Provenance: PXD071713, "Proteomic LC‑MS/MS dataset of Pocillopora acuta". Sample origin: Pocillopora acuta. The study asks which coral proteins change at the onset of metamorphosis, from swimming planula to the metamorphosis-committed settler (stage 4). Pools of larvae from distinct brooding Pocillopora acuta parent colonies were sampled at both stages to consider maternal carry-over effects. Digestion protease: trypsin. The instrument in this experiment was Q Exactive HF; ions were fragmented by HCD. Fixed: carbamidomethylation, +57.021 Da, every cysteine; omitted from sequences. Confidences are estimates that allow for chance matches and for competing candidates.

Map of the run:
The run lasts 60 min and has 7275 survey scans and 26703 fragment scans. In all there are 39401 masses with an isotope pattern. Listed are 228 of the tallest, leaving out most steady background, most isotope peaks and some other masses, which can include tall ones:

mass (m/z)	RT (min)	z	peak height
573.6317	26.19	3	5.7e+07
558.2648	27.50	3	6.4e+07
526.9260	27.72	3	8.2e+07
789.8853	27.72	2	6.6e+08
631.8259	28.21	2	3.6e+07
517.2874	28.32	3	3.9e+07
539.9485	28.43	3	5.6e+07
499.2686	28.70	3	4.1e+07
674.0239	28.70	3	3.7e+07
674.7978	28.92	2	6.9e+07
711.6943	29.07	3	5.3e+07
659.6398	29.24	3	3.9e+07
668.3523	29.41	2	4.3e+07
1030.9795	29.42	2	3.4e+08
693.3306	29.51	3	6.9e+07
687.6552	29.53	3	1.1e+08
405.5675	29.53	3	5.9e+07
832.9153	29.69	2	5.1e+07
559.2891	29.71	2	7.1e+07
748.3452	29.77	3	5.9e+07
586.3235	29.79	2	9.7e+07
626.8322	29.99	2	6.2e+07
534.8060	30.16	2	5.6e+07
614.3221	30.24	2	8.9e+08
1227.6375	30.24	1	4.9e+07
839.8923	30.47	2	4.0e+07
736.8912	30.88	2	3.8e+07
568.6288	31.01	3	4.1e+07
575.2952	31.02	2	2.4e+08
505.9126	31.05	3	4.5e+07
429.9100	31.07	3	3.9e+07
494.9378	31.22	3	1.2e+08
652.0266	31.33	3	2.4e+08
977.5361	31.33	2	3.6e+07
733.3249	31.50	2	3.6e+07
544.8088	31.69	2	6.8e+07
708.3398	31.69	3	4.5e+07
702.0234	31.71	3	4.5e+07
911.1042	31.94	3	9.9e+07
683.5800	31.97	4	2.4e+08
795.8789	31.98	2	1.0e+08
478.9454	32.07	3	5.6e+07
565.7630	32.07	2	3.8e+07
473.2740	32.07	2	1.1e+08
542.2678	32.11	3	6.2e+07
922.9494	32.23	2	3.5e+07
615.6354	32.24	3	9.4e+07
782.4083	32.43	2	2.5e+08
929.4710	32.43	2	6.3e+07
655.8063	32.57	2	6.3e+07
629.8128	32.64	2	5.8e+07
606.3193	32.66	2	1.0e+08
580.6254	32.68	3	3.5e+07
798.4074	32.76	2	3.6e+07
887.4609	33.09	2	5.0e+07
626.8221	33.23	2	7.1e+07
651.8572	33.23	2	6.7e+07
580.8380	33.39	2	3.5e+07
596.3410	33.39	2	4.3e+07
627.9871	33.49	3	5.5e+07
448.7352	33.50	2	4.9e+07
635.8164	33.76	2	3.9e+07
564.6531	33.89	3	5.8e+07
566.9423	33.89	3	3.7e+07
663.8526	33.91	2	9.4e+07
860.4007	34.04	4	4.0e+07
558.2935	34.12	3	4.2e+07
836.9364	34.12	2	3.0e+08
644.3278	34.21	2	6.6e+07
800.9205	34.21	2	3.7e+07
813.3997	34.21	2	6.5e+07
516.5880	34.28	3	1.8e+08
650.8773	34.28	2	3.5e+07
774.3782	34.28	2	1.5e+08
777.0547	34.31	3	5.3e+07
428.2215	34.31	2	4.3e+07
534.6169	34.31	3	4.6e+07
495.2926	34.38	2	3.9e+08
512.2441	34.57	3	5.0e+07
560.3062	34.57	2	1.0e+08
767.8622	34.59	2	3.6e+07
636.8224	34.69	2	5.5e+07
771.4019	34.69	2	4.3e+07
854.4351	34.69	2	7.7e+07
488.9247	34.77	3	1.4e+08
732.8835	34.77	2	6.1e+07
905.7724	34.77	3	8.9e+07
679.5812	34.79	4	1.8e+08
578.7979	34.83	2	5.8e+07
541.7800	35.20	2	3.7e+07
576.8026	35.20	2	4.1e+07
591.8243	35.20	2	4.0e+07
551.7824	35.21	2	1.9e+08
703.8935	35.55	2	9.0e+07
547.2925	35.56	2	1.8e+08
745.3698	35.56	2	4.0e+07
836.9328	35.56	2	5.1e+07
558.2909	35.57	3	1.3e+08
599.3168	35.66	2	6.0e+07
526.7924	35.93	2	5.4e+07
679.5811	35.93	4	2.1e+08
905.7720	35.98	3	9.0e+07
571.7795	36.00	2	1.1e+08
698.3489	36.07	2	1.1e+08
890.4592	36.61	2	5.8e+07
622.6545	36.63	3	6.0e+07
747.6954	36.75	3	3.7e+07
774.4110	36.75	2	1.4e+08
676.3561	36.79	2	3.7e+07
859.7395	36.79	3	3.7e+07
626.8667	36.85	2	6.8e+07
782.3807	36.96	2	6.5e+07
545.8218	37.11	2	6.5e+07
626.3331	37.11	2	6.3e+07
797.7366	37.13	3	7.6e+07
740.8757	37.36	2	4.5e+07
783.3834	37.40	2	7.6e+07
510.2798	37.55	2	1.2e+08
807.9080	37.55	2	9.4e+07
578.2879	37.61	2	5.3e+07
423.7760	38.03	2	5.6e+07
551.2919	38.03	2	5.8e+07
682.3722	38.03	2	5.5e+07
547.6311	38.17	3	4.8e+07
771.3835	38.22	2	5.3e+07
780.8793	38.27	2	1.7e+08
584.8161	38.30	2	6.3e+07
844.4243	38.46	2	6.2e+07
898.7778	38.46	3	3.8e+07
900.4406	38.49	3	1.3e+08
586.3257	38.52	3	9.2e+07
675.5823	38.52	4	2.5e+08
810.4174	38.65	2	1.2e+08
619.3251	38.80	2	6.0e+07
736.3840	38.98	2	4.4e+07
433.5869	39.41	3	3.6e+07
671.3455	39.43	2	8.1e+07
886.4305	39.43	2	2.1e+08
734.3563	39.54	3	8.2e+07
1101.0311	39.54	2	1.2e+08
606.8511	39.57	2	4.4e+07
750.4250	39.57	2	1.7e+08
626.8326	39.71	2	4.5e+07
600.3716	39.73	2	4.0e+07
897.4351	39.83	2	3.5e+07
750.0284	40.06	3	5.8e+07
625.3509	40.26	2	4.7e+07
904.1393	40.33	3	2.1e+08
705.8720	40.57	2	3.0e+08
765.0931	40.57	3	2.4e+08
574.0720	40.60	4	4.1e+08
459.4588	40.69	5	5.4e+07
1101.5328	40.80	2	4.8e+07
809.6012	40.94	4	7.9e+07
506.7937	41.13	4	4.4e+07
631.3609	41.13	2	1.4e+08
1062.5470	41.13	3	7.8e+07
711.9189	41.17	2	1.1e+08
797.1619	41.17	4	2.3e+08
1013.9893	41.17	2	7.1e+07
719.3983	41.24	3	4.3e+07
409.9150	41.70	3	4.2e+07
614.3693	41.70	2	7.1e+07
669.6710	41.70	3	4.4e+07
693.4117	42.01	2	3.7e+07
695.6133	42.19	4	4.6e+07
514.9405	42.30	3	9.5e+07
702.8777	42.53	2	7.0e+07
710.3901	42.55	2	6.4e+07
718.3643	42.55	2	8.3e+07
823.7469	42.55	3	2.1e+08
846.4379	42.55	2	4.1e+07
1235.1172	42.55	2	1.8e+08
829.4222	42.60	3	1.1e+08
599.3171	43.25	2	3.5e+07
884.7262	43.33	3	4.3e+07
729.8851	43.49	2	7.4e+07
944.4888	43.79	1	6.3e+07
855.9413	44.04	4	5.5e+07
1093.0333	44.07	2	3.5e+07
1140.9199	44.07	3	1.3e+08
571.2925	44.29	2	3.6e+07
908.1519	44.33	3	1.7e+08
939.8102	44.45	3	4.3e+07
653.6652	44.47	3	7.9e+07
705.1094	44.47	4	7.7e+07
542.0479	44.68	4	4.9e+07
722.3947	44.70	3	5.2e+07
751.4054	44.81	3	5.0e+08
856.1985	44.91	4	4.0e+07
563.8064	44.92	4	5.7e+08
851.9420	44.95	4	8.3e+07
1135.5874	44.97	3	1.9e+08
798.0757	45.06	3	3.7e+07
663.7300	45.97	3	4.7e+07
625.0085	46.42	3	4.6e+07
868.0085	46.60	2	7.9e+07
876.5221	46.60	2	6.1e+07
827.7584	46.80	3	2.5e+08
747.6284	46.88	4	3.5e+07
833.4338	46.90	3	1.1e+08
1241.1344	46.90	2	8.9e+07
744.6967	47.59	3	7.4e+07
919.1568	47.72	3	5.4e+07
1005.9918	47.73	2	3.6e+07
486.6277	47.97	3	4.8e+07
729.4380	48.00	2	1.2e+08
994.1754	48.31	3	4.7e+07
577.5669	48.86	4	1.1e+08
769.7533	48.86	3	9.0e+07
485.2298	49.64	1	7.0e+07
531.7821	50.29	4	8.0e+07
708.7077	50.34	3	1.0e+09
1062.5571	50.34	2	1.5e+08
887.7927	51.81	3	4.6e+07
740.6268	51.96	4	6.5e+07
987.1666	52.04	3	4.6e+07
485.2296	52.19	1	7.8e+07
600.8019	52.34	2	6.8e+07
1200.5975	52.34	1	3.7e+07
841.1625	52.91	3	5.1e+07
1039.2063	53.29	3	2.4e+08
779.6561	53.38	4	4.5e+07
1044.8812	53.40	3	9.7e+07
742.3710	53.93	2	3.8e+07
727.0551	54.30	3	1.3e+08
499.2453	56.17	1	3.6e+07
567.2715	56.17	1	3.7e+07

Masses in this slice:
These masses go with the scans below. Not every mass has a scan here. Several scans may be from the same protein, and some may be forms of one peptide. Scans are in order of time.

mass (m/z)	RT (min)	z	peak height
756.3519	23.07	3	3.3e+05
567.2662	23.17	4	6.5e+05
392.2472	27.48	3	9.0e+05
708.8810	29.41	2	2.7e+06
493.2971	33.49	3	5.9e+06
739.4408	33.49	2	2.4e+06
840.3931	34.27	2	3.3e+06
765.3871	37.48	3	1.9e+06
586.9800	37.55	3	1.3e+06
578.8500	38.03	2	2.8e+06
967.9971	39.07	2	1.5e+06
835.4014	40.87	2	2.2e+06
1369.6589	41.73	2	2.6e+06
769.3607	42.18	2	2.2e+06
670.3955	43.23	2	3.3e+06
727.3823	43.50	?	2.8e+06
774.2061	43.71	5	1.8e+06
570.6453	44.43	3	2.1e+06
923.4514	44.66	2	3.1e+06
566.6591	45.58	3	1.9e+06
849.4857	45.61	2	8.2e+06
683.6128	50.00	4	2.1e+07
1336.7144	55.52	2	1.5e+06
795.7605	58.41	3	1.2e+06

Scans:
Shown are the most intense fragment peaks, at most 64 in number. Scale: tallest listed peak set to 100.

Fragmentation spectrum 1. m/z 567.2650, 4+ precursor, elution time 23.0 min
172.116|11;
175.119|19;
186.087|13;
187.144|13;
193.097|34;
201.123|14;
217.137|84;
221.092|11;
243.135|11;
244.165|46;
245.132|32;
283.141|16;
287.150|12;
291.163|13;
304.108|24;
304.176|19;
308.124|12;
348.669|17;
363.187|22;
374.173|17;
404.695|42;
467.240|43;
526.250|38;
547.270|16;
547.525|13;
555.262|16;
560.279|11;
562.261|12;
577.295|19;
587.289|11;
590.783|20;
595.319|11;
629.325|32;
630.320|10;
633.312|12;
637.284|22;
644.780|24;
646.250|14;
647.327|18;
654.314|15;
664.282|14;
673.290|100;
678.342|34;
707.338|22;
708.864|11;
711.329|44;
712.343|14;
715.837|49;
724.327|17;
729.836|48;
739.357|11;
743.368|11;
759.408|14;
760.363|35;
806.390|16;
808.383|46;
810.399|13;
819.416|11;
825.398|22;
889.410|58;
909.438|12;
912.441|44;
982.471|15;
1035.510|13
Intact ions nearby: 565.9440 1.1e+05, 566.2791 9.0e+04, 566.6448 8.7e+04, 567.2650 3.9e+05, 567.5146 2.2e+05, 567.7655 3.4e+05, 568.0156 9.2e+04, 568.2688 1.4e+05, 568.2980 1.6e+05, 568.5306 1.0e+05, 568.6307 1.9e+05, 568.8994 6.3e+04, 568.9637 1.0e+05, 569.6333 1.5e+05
Best candidate: FRYPCEGPSHGGLPGQYSEK
Est. probability: 99%
Other contenders: none close
Matched peaks:
  283.141 int. PGQ
  287.150 b2-NH3
  304.176 b2
  363.187 y3
  404.695 y7++
  467.240 b3
  526.250 y4
  547.270 b4-NH3
  637.284 y5-NH3
  644.780 b11++
  654.314 y5
  664.282 b12-H2O++
  673.290 b12++
  707.338 y14++
  711.329 y6
  724.327 b5
  729.836 b13++
  808.383 y7
  1035.510 y10

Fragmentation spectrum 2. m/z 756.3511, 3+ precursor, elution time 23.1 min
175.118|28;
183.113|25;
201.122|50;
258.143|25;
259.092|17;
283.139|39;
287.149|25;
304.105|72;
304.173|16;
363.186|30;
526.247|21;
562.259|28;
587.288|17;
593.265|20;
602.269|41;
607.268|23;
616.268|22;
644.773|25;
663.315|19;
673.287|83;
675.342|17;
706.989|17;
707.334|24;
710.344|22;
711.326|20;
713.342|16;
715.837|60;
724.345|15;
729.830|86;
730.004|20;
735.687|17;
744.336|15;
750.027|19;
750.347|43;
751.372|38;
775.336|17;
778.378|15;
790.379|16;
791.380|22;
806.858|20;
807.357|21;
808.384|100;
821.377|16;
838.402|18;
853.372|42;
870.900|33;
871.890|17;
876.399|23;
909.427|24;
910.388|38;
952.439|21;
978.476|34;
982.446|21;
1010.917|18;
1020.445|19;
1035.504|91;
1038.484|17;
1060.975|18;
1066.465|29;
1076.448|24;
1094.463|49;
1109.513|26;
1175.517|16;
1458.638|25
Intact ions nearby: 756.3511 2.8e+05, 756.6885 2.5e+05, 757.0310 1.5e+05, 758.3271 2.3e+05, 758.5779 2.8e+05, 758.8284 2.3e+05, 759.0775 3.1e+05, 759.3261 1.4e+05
Best candidate: FRYPCEGPSHGGLPGQYSEK as its M+1 isotope
Est. probability: 99%
Other contenders: none close
Matched peaks:
  258.143 y2-H2O
  283.139 int. PGQ
  287.149 b2-NH3
  304.173 b2
  363.186 y3
  526.247 y4
  607.268 b10-H2O++
  616.268 b10++
  644.773 b11++
  673.287 b12++
  706.989 y19+++
  707.334 y14++
  711.326 y6
  729.830 b13++
  750.027 p-H2O+++
  750.347 p-NH3+++
  790.379 y7-H2O
  791.380 y7-H2O 13C
  806.858 b15++
  807.357 b15++ 13C
  808.384 y7
  853.372 b6
  870.900 b16++
  910.388 b7
  952.439 b17++
  978.476 y9
  1035.504 y10
  1066.465 a9
  1076.448 b9-H2O
  1094.463 b9
  1458.638 b13

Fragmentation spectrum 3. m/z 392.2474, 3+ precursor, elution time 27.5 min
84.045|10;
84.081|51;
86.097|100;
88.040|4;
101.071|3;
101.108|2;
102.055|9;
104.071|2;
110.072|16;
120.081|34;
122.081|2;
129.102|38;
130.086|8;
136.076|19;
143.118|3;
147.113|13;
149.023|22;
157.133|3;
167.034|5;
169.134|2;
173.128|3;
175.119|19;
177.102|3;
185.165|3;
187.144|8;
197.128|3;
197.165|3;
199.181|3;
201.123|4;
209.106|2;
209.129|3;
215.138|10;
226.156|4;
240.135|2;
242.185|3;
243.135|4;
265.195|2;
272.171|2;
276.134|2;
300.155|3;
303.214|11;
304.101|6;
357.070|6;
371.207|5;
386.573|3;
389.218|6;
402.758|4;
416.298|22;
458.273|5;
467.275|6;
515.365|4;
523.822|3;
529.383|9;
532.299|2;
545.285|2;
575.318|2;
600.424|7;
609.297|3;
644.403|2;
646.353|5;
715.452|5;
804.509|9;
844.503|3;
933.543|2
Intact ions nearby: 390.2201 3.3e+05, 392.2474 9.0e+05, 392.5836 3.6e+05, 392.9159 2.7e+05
Best candidate: KLEGFALLKR
Est. probability: 99%
Other contenders: none close
Matched peaks:
  84.045 imm. E-H2O
  84.081 imm. K-NH3
  86.097 imm. L/I
  101.108 a1
  102.055 imm. E
  120.081 imm. F
  175.119 y1
  215.138 int. LE-CO
  242.185 b2
  243.135 int. LE
  265.195 y4++
  276.134 int. GFA
  300.155 int. LEG
  303.214 y2
  386.573 p-NH3+++
  389.218 int. GFAL
  402.758 y7++
  416.298 y3
  458.273 y8-H2O++
  467.275 y8++
  523.822 y9++
  529.383 y4
  575.318 b5
  600.424 y5
  646.353 b6
  804.509 y7
  933.543 y8

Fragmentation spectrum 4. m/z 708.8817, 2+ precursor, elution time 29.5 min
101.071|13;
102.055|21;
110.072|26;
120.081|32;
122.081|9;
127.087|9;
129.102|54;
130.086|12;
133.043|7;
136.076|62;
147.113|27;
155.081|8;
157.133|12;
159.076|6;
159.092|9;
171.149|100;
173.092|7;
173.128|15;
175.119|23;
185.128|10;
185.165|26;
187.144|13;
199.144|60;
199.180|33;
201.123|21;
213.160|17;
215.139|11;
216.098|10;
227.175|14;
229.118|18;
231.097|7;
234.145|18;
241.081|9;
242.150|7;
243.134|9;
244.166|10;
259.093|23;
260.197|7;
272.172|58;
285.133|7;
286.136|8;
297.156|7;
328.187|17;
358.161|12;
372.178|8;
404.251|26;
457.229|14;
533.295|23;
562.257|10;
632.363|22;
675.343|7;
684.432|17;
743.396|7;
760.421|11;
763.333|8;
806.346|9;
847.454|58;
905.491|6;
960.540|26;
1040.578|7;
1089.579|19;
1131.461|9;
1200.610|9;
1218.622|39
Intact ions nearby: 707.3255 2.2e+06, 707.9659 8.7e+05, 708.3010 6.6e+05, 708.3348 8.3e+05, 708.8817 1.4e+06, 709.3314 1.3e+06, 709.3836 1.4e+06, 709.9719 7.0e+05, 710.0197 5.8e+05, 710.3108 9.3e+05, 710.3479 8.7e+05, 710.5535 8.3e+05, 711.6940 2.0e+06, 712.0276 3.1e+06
Best candidate: VVEELSQVEGLSK
Est. probability: 99%
Other contenders: none close
Matched peaks:
  101.071 imm. Q
  102.055 imm. E
  129.102 y1-H2O
  130.086 y1-NH3
  147.113 y1
  171.149 a2
  199.144 b2
  234.145 y2
  328.187 b3
  358.161 int. VEE
  372.178 int. EEL
  404.251 y4
  457.229 b4
  533.295 y5
  632.363 y6
  743.396 y7-NH3
  760.421 y7
  847.454 y8
  960.540 y9
  1089.579 y10
  1200.610 y11-H2O
  1218.622 y11

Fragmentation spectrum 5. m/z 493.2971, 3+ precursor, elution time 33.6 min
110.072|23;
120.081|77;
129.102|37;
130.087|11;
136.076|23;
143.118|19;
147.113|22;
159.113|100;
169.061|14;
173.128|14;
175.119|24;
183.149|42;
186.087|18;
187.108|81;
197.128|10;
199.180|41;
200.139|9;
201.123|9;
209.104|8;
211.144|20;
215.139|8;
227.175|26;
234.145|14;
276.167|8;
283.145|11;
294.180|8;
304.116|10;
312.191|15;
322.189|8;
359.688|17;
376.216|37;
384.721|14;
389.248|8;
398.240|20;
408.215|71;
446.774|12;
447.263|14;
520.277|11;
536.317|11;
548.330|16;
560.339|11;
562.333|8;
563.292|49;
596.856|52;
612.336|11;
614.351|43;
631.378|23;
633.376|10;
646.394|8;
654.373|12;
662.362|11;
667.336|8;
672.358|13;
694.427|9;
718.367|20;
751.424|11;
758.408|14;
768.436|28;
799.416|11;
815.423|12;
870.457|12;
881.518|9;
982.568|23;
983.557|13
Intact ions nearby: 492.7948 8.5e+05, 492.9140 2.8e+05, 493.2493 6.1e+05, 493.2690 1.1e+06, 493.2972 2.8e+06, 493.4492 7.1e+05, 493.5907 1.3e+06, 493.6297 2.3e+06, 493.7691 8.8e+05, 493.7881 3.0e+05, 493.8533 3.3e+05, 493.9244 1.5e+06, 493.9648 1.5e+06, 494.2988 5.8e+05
Best candidate: SVVPITLHAIAAASK
Est. probability: 99%
Other contenders: none close
Matched peaks:
  110.072 imm. H
  129.102 y1-H2O
  130.087 y1-NH3
  147.113 y1
  159.113 a2
  187.108 b2
  234.145 y2
  294.180 int. PIT-H2O
  312.191 int. PIT
  322.189 int. LHA
  376.216 y4
  384.721 y8++
  398.240 y12+++
  548.330 y11++
  560.339 y6
  562.333 int. PITLH
  596.856 y12++
  614.351 y7-NH3
  631.378 y7
  633.376 int. PITLHA
  646.394 y13++
  768.436 y8
  881.518 y9
  982.568 y10
Probable co-eluting peptide: GQYFIAHVPGFSR/3 at m/z 493.59, with y1 175.119, b2 186.087, y5 563.292, y6 662.362, y7 799.416, y8 870.457

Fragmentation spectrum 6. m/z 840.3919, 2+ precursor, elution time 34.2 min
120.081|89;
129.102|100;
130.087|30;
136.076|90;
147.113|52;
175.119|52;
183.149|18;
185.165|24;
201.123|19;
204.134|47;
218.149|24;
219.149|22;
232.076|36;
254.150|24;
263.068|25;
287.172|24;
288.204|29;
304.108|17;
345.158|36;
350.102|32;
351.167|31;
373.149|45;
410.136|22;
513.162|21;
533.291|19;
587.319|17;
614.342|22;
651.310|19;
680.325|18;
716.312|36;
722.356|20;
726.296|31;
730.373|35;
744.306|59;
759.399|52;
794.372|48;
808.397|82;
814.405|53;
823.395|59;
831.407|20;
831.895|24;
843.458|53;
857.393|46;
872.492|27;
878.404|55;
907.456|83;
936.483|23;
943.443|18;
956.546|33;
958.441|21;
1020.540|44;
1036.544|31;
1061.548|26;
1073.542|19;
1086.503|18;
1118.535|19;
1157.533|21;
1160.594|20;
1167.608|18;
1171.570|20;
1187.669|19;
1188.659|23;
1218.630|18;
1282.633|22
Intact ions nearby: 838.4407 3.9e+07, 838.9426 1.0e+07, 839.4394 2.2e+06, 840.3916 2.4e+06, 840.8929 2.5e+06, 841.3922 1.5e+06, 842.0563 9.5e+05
Best candidate: (pyro)-QFNFSHITAGATAM(ox)GK
Est. probability: 99%
Other contenders: none close
Matched peaks:
  120.081 imm. F
  129.102 y1-H2O
  130.087 y1-NH3
  147.113 y1
  204.134 y2
  287.172 y3-CH4SO
  345.158 a3
  351.167 y3
  373.149 b3
  651.310 y7
  716.312 a6
  722.356 y8
  726.296 b6-H2O
  744.306 b6
  759.399 y9-CH4SO
  808.397 p-CH4SO++
  823.395 y9
  831.895 p-NH3++
  857.393 b7
  936.483 y10
  958.441 b8
  1073.542 y11
  1086.503 b10
  1157.533 b11

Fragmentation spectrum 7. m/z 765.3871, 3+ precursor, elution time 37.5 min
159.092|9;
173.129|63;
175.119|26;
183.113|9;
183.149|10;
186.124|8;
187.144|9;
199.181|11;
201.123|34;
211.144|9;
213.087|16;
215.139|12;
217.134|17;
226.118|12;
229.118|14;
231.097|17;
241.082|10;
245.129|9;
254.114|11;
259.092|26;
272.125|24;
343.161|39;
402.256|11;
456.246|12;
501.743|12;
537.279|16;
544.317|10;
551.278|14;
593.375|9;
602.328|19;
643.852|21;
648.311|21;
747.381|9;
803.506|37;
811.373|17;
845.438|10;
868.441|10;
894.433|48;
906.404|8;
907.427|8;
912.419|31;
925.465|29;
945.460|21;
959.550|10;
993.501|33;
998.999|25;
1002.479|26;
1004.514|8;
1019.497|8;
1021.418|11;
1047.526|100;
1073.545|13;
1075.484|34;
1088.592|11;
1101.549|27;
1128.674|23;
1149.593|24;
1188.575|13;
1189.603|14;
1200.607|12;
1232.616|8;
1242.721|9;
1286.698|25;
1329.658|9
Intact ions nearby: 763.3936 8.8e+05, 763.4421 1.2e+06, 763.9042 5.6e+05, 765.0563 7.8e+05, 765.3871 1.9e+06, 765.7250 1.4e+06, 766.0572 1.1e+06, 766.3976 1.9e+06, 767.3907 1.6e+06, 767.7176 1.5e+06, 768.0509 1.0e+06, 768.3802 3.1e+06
Best candidate: TVPFNARPFDGVVEYNALER
Est. probability: 90%
Other contenders: none close
Matched peaks:
  173.129 a2
  175.119 y1
  183.113 b2-H2O
  201.123 b2
  272.125 int. DGV
  602.328 y5
  747.381 y6-H2O
  868.441 y15++
  894.433 y7
  925.465 y16++
  993.501 y8
  998.999 y17++
  1047.526 y18++
  1149.593 y10

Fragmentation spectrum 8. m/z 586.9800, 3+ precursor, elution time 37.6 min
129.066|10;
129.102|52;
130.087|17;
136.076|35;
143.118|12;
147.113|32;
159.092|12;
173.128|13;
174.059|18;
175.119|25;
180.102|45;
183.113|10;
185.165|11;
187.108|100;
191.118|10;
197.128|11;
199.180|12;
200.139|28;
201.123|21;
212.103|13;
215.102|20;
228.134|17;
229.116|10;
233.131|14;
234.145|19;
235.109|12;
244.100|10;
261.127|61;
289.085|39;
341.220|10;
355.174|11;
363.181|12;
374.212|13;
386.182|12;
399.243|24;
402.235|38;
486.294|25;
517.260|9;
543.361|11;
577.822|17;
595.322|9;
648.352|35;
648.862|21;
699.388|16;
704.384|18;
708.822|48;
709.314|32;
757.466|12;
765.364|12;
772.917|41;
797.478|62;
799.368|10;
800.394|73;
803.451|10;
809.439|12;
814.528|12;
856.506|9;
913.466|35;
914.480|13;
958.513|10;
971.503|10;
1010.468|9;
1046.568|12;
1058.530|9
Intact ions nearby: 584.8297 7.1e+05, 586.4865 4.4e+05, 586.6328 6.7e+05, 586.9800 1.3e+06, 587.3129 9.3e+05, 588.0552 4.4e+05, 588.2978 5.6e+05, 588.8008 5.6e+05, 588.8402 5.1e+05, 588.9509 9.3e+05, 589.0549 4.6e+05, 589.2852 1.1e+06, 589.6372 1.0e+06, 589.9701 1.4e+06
Best candidate: DVFTHLDKVEDILSK
Est. probability: 99%
Other contenders: none close
Matched peaks:
  129.102 y1-H2O
  130.087 y1-NH3
  147.113 y1
  187.108 a2
  215.102 b2
  234.145 y2
  386.182 int. FTH
  402.235 y7++
  648.862 y11++
  699.388 y12++
  704.384 y6
  772.917 y13++
  803.451 y7
  1046.568 y9

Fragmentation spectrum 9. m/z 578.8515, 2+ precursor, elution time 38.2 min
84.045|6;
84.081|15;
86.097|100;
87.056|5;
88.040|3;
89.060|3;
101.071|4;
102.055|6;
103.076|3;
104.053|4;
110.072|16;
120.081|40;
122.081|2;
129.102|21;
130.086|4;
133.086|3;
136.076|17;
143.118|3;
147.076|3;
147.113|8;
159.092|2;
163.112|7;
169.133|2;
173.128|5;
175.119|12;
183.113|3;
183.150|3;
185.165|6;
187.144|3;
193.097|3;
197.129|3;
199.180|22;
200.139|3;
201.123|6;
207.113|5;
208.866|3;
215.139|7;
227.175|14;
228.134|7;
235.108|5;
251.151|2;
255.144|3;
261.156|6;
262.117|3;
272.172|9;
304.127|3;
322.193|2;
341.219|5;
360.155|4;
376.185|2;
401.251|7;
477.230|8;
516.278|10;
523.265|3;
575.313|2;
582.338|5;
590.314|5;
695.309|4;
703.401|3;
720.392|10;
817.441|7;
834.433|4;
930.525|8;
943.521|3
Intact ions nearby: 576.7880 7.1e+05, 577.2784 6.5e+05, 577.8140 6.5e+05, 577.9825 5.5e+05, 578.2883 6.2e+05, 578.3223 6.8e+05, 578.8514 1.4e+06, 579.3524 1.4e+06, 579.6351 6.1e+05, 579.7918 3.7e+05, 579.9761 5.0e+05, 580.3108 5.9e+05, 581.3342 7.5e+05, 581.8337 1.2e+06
Best candidate: ILLNLITDNK
Est. probability: 99%
Other contenders: none close
Matched peaks:
  84.081 imm. K-NH3
  86.097 imm. L/I
  87.056 imm. N
  88.040 imm. D
  129.102 y1-H2O
  130.086 y1-NH3
  147.113 y1
  199.180 a2
  227.175 b2
  261.156 y2
  341.219 int. LLN
  376.185 y3
  477.230 y4
  590.314 y5
  703.401 y6
  817.441 y7
  930.525 y8

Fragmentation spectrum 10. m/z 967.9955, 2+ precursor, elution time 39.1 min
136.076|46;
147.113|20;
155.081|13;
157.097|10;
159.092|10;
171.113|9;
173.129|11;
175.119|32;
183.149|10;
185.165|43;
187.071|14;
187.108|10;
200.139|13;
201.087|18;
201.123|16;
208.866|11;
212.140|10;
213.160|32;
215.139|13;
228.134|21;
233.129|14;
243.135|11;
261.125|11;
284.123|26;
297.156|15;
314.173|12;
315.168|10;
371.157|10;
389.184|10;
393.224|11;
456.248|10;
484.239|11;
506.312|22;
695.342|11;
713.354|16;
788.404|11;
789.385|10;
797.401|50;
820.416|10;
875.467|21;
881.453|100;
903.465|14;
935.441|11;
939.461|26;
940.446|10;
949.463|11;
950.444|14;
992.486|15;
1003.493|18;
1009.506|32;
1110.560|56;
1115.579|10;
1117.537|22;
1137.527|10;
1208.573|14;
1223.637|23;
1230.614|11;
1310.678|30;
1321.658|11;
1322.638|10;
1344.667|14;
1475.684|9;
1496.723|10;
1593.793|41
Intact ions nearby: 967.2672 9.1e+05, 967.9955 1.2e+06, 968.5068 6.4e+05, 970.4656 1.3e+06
Best candidate: VIEPGESLTQPYDIAFR
Est. probability: 99%
Other contenders: none close
Matched peaks:
  136.076 imm. Y
  155.081 int. PG
  173.129 int. SL-CO
  175.119 y1
  185.165 a2
  187.071 int. GE
  201.123 int. SL
  213.160 b2
  215.139 int. LT
  233.129 int. PY-CO
  243.135 int. IE
  261.125 int. PY
  284.123 int. EPG
  371.157 int. PGES
  389.184 int. QPY
  393.224 y3
  484.239 int. PGESL
  506.312 y4
  797.401 y14++
  881.453 y7
  992.486 y8-NH3
  1009.506 y8
  1110.560 y9
  1223.637 y10
  1310.678 y11
  1593.793 y14

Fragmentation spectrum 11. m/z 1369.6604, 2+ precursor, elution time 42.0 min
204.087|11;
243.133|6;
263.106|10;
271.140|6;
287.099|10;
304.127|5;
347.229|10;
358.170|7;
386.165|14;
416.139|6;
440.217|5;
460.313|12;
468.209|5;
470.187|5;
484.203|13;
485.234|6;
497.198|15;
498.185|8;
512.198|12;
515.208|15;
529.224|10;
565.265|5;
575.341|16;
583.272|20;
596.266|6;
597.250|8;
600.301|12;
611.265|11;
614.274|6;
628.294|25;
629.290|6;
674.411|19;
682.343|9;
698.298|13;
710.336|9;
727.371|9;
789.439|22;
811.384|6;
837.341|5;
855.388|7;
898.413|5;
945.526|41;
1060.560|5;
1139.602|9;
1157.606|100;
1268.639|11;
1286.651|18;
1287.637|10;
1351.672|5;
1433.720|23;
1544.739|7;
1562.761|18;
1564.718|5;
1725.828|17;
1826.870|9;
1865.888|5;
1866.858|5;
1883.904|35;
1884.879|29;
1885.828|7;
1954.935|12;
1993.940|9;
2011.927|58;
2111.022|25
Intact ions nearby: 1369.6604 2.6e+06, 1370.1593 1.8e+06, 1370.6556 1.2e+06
Best candidate: IEDGNVVGAGTYEFEPDGVDVDLSLK
Est. probability: 99%
Other contenders: none close
Matched peaks:
  243.133 b2
  271.140 int. GNV
  287.099 int. DGN
  347.229 y3
  386.165 int. DGNV
  416.139 int. EDGN
  460.313 y4
  484.203 int. PDGVD
  512.198 b5-NH3
  529.224 b5
  575.341 y5
  583.272 int. PDGVDV
  600.301 a6
  611.265 b6-NH3
  628.294 b6
  674.411 y6
  710.336 b7-NH3
  727.371 b7
  789.439 y7
  945.526 y9
  1060.560 y10
  1139.602 y11-H2O
  1157.606 y11
  1268.639 y12-H2O
  1286.651 y12
  1433.720 y13
  1544.739 y14-H2O
  1562.761 y14
  1725.828 y15
  1826.870 y16
  1865.888 y17-H2O
  1866.858 y17-NH3
  1883.904 y17
  1954.935 y18
  1993.940 y19-H2O
  2111.022 y20

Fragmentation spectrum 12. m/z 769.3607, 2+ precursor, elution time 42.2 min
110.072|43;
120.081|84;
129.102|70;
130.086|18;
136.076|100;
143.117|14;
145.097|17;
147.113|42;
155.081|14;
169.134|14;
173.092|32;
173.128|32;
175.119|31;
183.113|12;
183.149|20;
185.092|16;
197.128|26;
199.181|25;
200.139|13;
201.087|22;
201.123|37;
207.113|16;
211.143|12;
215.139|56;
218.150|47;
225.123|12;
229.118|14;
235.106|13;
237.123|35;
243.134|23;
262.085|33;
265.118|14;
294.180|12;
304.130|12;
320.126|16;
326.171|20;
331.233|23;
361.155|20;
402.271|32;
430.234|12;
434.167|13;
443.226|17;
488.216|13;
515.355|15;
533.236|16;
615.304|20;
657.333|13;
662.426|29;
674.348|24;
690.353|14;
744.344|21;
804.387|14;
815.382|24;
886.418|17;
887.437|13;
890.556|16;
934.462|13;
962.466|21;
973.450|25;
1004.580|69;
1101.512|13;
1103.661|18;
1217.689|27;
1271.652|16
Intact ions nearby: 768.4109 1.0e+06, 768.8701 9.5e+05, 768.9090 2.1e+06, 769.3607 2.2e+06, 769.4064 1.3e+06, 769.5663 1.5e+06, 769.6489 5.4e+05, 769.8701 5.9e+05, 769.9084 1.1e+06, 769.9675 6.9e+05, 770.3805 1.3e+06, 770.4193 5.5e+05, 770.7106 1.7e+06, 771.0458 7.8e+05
Best candidate: no confident match
Some peaks fit a peptide that may have been co-isolated: TAM(ox)NVNDIFLAIAK/2 at m/z 768.91, with y1 147.113, b2 173.092, y2 218.150, b3 320.126, y3 331.233, y4 402.271, b4 434.167, y5 515.355, b5 533.236, y6 662.426, y9 1004.580, y11 1217.689

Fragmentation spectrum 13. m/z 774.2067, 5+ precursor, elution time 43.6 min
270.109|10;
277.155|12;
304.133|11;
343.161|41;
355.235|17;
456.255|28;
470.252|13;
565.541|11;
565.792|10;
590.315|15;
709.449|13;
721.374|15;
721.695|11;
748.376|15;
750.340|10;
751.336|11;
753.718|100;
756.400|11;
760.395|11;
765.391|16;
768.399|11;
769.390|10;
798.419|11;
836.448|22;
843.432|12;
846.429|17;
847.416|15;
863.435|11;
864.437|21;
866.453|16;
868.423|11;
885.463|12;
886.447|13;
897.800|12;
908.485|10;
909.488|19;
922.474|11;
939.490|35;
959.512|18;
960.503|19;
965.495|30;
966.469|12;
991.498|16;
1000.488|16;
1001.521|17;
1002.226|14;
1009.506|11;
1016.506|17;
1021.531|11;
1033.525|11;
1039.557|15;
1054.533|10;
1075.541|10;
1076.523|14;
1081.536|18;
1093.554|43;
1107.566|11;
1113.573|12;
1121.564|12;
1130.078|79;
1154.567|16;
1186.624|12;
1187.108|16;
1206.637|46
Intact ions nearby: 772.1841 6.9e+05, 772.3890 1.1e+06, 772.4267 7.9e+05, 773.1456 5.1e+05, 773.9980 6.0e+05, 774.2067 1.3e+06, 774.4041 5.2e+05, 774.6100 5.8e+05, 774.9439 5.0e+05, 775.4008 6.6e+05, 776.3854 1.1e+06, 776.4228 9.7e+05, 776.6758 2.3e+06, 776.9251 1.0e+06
Best candidate: ATVDSNYIYLIQLLPPSKEEVLEHLDNNGAKPER as its M+1 isotope
Est. probability: 85%
Other contenders: another sequence or form [15%]
Matched peaks:
  343.161 int. LDN
  355.235 int. LIQ
  721.374 y19+++
  751.336 b7
  753.718 y20+++
  868.423 y8-NH3
  885.463 y8
  909.488 y24+++
  1000.488 y9
  1001.521 y26+++
  1081.536 y19++
  1113.573 y10
  1121.564 y20-NH3++
  1130.078 y20++
  1186.624 y21++

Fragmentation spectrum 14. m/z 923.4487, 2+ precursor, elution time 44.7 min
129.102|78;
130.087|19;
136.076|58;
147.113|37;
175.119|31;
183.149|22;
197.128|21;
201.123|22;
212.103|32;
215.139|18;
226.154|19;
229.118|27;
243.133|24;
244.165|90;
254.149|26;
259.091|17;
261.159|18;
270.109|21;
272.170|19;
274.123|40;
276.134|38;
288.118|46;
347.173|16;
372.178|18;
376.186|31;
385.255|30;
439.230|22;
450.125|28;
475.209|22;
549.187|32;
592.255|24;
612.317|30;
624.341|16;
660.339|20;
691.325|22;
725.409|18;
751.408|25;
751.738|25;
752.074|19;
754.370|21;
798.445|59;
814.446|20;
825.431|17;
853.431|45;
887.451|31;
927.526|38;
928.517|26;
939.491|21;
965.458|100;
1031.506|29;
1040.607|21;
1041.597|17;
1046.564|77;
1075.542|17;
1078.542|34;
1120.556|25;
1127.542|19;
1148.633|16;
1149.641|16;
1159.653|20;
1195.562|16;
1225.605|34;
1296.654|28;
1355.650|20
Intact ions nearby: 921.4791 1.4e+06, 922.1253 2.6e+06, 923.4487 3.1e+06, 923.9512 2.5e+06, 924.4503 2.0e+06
Best candidate: LCFQAFLPDETGAFTK as its M+1 isotope
Est. probability: 90%
Other contenders: none close
Matched peaks:
  129.102 y1-H2O
  130.087 y1-NH3
  147.113 y1
  274.123 b2
  624.341 y6
  965.458 y9
  1078.542 y10
  1225.605 y11
  1296.654 y12

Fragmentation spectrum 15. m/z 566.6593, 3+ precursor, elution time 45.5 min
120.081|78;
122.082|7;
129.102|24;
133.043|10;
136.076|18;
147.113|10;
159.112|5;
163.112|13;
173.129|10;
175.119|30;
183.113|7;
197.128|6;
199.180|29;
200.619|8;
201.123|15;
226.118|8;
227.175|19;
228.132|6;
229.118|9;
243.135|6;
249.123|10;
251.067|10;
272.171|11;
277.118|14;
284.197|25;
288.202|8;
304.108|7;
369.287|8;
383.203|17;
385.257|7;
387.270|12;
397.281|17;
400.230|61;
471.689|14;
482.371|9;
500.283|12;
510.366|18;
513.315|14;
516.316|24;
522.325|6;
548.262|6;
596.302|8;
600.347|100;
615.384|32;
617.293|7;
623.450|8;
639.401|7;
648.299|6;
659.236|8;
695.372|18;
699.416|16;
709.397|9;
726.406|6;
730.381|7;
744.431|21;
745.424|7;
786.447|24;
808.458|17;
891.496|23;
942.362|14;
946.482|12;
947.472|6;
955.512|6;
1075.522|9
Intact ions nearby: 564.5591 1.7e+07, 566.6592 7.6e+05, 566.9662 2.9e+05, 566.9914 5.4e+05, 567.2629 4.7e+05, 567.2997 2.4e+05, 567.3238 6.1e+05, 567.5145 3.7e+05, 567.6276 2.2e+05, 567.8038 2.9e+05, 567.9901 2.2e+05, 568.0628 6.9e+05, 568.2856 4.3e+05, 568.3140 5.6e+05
Best candidate: LLGLLLECSVSLPQR
Est. probability: 99%
Other contenders: none close
Matched peaks:
  133.043 imm. C(cam)
  173.129 int. SL-CO
  175.119 y1
  183.113 int. SL-H2O
  199.180 a2
  200.619 y3++
  201.123 int. SL
  226.118 int. PQ
  227.175 b2
  243.135 int. LE
  284.197 b3
  369.287 a4
  383.203 y3-NH3
  397.281 b4
  400.230 y3
  482.371 a5
  510.366 b5
  513.315 y4
  600.347 y5
  623.450 b6
  699.416 y6
  786.447 y7
  946.482 y8
  1075.522 y9

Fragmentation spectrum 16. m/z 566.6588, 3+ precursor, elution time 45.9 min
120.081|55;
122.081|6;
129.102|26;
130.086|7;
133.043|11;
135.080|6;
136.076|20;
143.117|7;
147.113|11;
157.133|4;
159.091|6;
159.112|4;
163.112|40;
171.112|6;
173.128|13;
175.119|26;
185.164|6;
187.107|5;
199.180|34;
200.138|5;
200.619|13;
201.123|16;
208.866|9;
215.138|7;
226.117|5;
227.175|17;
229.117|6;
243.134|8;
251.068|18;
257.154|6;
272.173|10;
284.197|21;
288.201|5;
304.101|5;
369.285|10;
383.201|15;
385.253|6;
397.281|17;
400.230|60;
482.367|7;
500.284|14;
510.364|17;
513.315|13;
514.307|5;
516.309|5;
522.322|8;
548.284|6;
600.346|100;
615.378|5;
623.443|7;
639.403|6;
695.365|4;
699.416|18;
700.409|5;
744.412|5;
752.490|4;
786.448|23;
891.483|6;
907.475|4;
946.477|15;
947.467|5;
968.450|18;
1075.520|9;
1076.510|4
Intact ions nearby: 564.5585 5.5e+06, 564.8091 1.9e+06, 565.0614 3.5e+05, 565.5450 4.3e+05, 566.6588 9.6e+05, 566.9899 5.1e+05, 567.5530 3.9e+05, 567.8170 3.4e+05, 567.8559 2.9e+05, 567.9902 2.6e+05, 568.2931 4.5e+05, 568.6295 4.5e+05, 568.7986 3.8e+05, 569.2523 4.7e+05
The same precursor as scan 15 and at about the same time. The peaks in common include that scan's y3, y3++, y4, y5, y6, y7, y8 and y9.
Best candidate: LLGLLLECSVSLPQR
Est. probability: 99%
Other contenders: none close
Matched peaks:
  133.043 imm. C(cam)
  143.117 int. LG-CO
  159.112 int. SV-CO
  171.112 int. LG
  173.128 int. SL-CO
  175.119 y1
  187.107 int. SV
  199.180 a2
  200.619 y3++
  201.123 int. SL
  215.138 int. LE-CO
  226.117 int. PQ
  227.175 b2
  243.134 int. LE
  284.197 b3
  369.285 a4
  383.201 y3-NH3
  397.281 b4
  400.230 y3
  482.367 a5
  510.364 b5
  513.315 y4
  600.346 y5
  623.443 b6
  699.416 y6
  752.490 b7
  786.448 y7
  946.477 y8
  1075.520 y9

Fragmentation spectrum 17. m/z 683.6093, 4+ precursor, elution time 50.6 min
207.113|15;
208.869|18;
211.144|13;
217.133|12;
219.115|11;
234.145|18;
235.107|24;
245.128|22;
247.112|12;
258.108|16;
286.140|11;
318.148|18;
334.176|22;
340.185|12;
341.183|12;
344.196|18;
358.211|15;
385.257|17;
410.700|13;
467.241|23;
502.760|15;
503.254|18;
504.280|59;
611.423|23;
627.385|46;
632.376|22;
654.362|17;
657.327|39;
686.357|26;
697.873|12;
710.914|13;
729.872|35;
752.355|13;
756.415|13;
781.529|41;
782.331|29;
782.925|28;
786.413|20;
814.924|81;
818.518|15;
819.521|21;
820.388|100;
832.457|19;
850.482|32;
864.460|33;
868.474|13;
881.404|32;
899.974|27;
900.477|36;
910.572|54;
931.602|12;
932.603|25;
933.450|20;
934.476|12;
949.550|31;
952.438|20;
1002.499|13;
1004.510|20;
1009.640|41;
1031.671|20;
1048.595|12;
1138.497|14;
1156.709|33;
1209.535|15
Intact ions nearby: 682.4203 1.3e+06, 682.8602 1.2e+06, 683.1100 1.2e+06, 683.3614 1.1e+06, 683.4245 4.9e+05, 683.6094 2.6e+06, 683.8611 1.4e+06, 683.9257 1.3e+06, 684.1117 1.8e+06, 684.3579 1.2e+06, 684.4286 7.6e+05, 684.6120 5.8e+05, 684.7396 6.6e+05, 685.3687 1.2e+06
Best candidate: M(ox)VAPELYIAVGISGAIQHLAGM(ox)KDSK
Est. probability: 99%
Other contenders: none close
Matched peaks:
  219.115 a2
  234.145 y2
  247.112 b2
  318.148 b3
  340.185 int. PEL
  503.254 int. PELY
  657.327 b6
  686.357 y13++
  697.873 y14-CH4SO++
  729.872 y14++
  752.355 y7
  782.925 y16-CH4SO++
  786.413 y15++
  814.924 y16++
  820.388 b7
  832.457 y17-CH4SO++
  864.460 y17++
  899.974 y18++
  900.477 y18++ 13C
  1002.499 y9
  1004.510 b9

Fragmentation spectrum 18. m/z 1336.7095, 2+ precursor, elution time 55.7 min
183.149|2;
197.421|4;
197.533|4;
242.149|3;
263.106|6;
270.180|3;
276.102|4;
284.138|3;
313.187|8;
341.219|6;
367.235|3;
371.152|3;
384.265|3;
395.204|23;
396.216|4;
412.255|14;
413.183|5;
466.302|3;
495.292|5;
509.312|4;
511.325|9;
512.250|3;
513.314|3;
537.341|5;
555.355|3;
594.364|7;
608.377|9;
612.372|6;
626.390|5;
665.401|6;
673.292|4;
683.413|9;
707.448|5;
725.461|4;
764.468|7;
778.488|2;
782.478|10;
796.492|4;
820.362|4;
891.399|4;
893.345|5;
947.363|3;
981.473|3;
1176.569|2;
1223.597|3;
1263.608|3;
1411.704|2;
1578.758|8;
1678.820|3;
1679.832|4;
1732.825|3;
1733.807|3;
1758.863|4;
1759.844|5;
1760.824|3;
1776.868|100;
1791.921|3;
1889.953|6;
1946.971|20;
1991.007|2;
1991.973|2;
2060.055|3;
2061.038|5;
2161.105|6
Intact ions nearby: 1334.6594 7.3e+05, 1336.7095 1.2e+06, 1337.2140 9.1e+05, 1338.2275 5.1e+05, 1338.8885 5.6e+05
Best candidate: VVAAAVTLGIPTPAFSTALAFYDGYR as its M+1 isotope
Est. probability: 90%
Other contenders: none close
Matched peaks:
  242.149 int. VAA
  270.180 b3
  313.187 int. VAAA
  341.219 b4
  395.204 y3
  412.255 b5
  511.325 b6
  594.364 b7-H2O
  612.372 b7
  673.292 y5
  707.448 b8-H2O
  725.461 b8
  764.468 b9-H2O
  782.478 b9
  820.362 y6
  891.399 y7
  1176.569 y10
  1263.608 y11
  1578.758 y14
  1758.863 y16-H2O
  1759.844 y16-NH3
  1776.868 y16
  1889.953 y17
  1946.971 y18
  2060.055 y19
  2161.105 y20

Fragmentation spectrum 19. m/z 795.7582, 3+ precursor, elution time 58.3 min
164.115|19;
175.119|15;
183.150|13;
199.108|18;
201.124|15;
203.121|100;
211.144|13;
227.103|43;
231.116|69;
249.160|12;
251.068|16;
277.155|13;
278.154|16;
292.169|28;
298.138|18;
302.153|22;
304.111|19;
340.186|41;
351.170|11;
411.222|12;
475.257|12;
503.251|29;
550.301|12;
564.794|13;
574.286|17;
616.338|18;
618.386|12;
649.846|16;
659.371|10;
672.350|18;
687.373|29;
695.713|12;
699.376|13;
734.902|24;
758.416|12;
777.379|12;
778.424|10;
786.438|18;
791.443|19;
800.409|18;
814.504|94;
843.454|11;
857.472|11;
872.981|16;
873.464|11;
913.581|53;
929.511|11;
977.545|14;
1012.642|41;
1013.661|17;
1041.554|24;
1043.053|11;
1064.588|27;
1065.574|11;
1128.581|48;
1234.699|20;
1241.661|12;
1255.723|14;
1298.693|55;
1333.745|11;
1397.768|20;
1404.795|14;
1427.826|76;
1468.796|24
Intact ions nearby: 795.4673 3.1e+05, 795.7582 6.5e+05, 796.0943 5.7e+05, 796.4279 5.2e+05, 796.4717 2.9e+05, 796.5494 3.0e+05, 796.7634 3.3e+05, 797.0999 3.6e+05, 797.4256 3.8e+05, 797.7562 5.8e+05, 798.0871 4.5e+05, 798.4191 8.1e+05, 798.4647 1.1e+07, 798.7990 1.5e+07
Best candidate: MVAPELYIAVGISGAIQHLAGM(ox)K
Est. probability: 99%
Other contenders: none close
Matched peaks:
  203.121 a2
  231.116 b2
  298.138 int. APE
  302.153 b3
  340.186 int. PEL
  351.170 y3
  411.222 int. APEL
  503.251 int. PELY
  564.794 y11++
  616.338 int. PELYI
  649.846 y13++
  672.350 y6
  687.373 int. PELYIA
  699.376 y14++
  734.902 y15++
  791.443 y16++
  800.409 y7
  872.981 y17++
  929.511 y18++
  1041.554 y10
  1064.588 y11-CH4SO
  1128.581 y11
  1241.661 y12
  1298.693 y13
  1397.768 y14
  1404.795 y15-CH4SO
  1468.796 y15

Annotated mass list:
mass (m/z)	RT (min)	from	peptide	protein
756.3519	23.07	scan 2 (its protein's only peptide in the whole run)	FRYPCEGPSHGGLPGQYSEK as its M+1 isotope	RHD domain-containing protein (A0A3M6UAT6) (rests on one peptide)
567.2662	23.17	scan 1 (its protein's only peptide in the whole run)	FRYPCEGPSHGGLPGQYSEK	RHD domain-containing protein (A0A3M6UAT6) (rests on one peptide)
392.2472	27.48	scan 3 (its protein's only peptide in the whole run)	KLEGFALLKR	U2A'/phosphoprotein 32 family A C-terminal domain-containing protein (A0AAU9WJB1) (rests on one peptide)
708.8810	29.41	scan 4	VVEELSQVEGLSK	Electron transfer flavoprotein subunit alpha (A0A3M6U8Q7)
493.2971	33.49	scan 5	SVVPITLHAIAAASK	Electron transfer flavoprotein subunit alpha (A0A3M6U8Q7)
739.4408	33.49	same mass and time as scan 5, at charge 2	SVVPITLHAIAAASK	Electron transfer flavoprotein subunit alpha (A0A3M6U8Q7)
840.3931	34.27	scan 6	(pyro)-QFNFSHITAGATAM(ox)GK	Electron transfer flavoprotein subunit alpha (A0A3M6U8Q7)
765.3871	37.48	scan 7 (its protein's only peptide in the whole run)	TVPFNARPFDGVVEYNALER	Amine oxidase (A0A3M6TDQ5) (rests on one peptide)
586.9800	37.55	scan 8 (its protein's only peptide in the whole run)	DVFTHLDKVEDILSK	GST C-terminal domain-containing protein (A0A3M6V5Q9) (rests on one peptide)
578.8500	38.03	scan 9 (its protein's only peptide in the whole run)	ILLNLITDNK	Annexin (A0A3M6TQ18) (rests on one peptide)
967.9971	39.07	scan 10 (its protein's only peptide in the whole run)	VIEPGESLTQPYDIAFR	PLAT domain-containing protein (A0A3M6TDQ9) (rests on one peptide)
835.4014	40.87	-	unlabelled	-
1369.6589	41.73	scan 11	IEDGNVVGAGTYEFEPDGVDVDLSLK	SCP domain-containing protein (A0A3M6U8B0)
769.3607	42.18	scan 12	unlabelled	-
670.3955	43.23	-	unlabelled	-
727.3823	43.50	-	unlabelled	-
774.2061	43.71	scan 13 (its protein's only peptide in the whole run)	ATVDSNYIYLIQLLPPSKEEVLEHLDNNGAKPER as its M+1 isotope	Amine oxidase (A0A3M6TDQ5) (rests on one peptide)
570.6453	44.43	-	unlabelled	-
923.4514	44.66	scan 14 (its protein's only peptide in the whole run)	LCFQAFLPDETGAFTK as its M+1 isotope	RHD domain-containing protein (A0A3M6UAT6) (rests on one peptide)
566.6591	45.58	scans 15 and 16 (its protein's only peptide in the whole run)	LLGLLLECSVSLPQR	Uncharacterized protein (A0A3M6UA13) (rests on one peptide)
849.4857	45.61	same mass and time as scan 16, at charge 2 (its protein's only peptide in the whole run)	LLGLLLECSVSLPQR	Uncharacterized protein (A0A3M6UA13) (rests on one peptide)
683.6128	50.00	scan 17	M(ox)VAPELYIAVGISGAIQHLAGM(ox)KDSK	Electron transfer flavoprotein subunit alpha (A0A3M6U8Q7)
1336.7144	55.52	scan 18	VVAAAVTLGIPTPAFSTALAFYDGYR as its M+1 isotope	6-phosphogluconate dehydrogenase, decarboxylating (A0AAU9VSZ5)
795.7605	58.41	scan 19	MVAPELYIAVGISGAIQHLAGM(ox)K	Electron transfer flavoprotein subunit alpha (A0A3M6U8Q7)

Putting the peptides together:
- Scans 1, 2 and 14: 2 peptides of RHD domain-containing protein (pdam_00003205, A0A3M6UAT6, Pocillopora damicornis). These scans cover residues 58-77 and 233-248 of its 926 residues.
- Scans 4, 5, 6, 17 and 19: 5 peptides of Electron transfer flavoprotein subunit alpha (pdam_00013937, A0A3M6U8Q7, Pocillopora damicornis). These scans cover residues 39-53, 70-82, 109-124 and 277-302 of its 338 residues.
- Scans 7 and 13: 2 peptides of Amine oxidase (pdam_00005957, A0A3M6TDQ5, Pocillopora damicornis). These scans cover residues 118-151 and 193-212 of its 810 residues.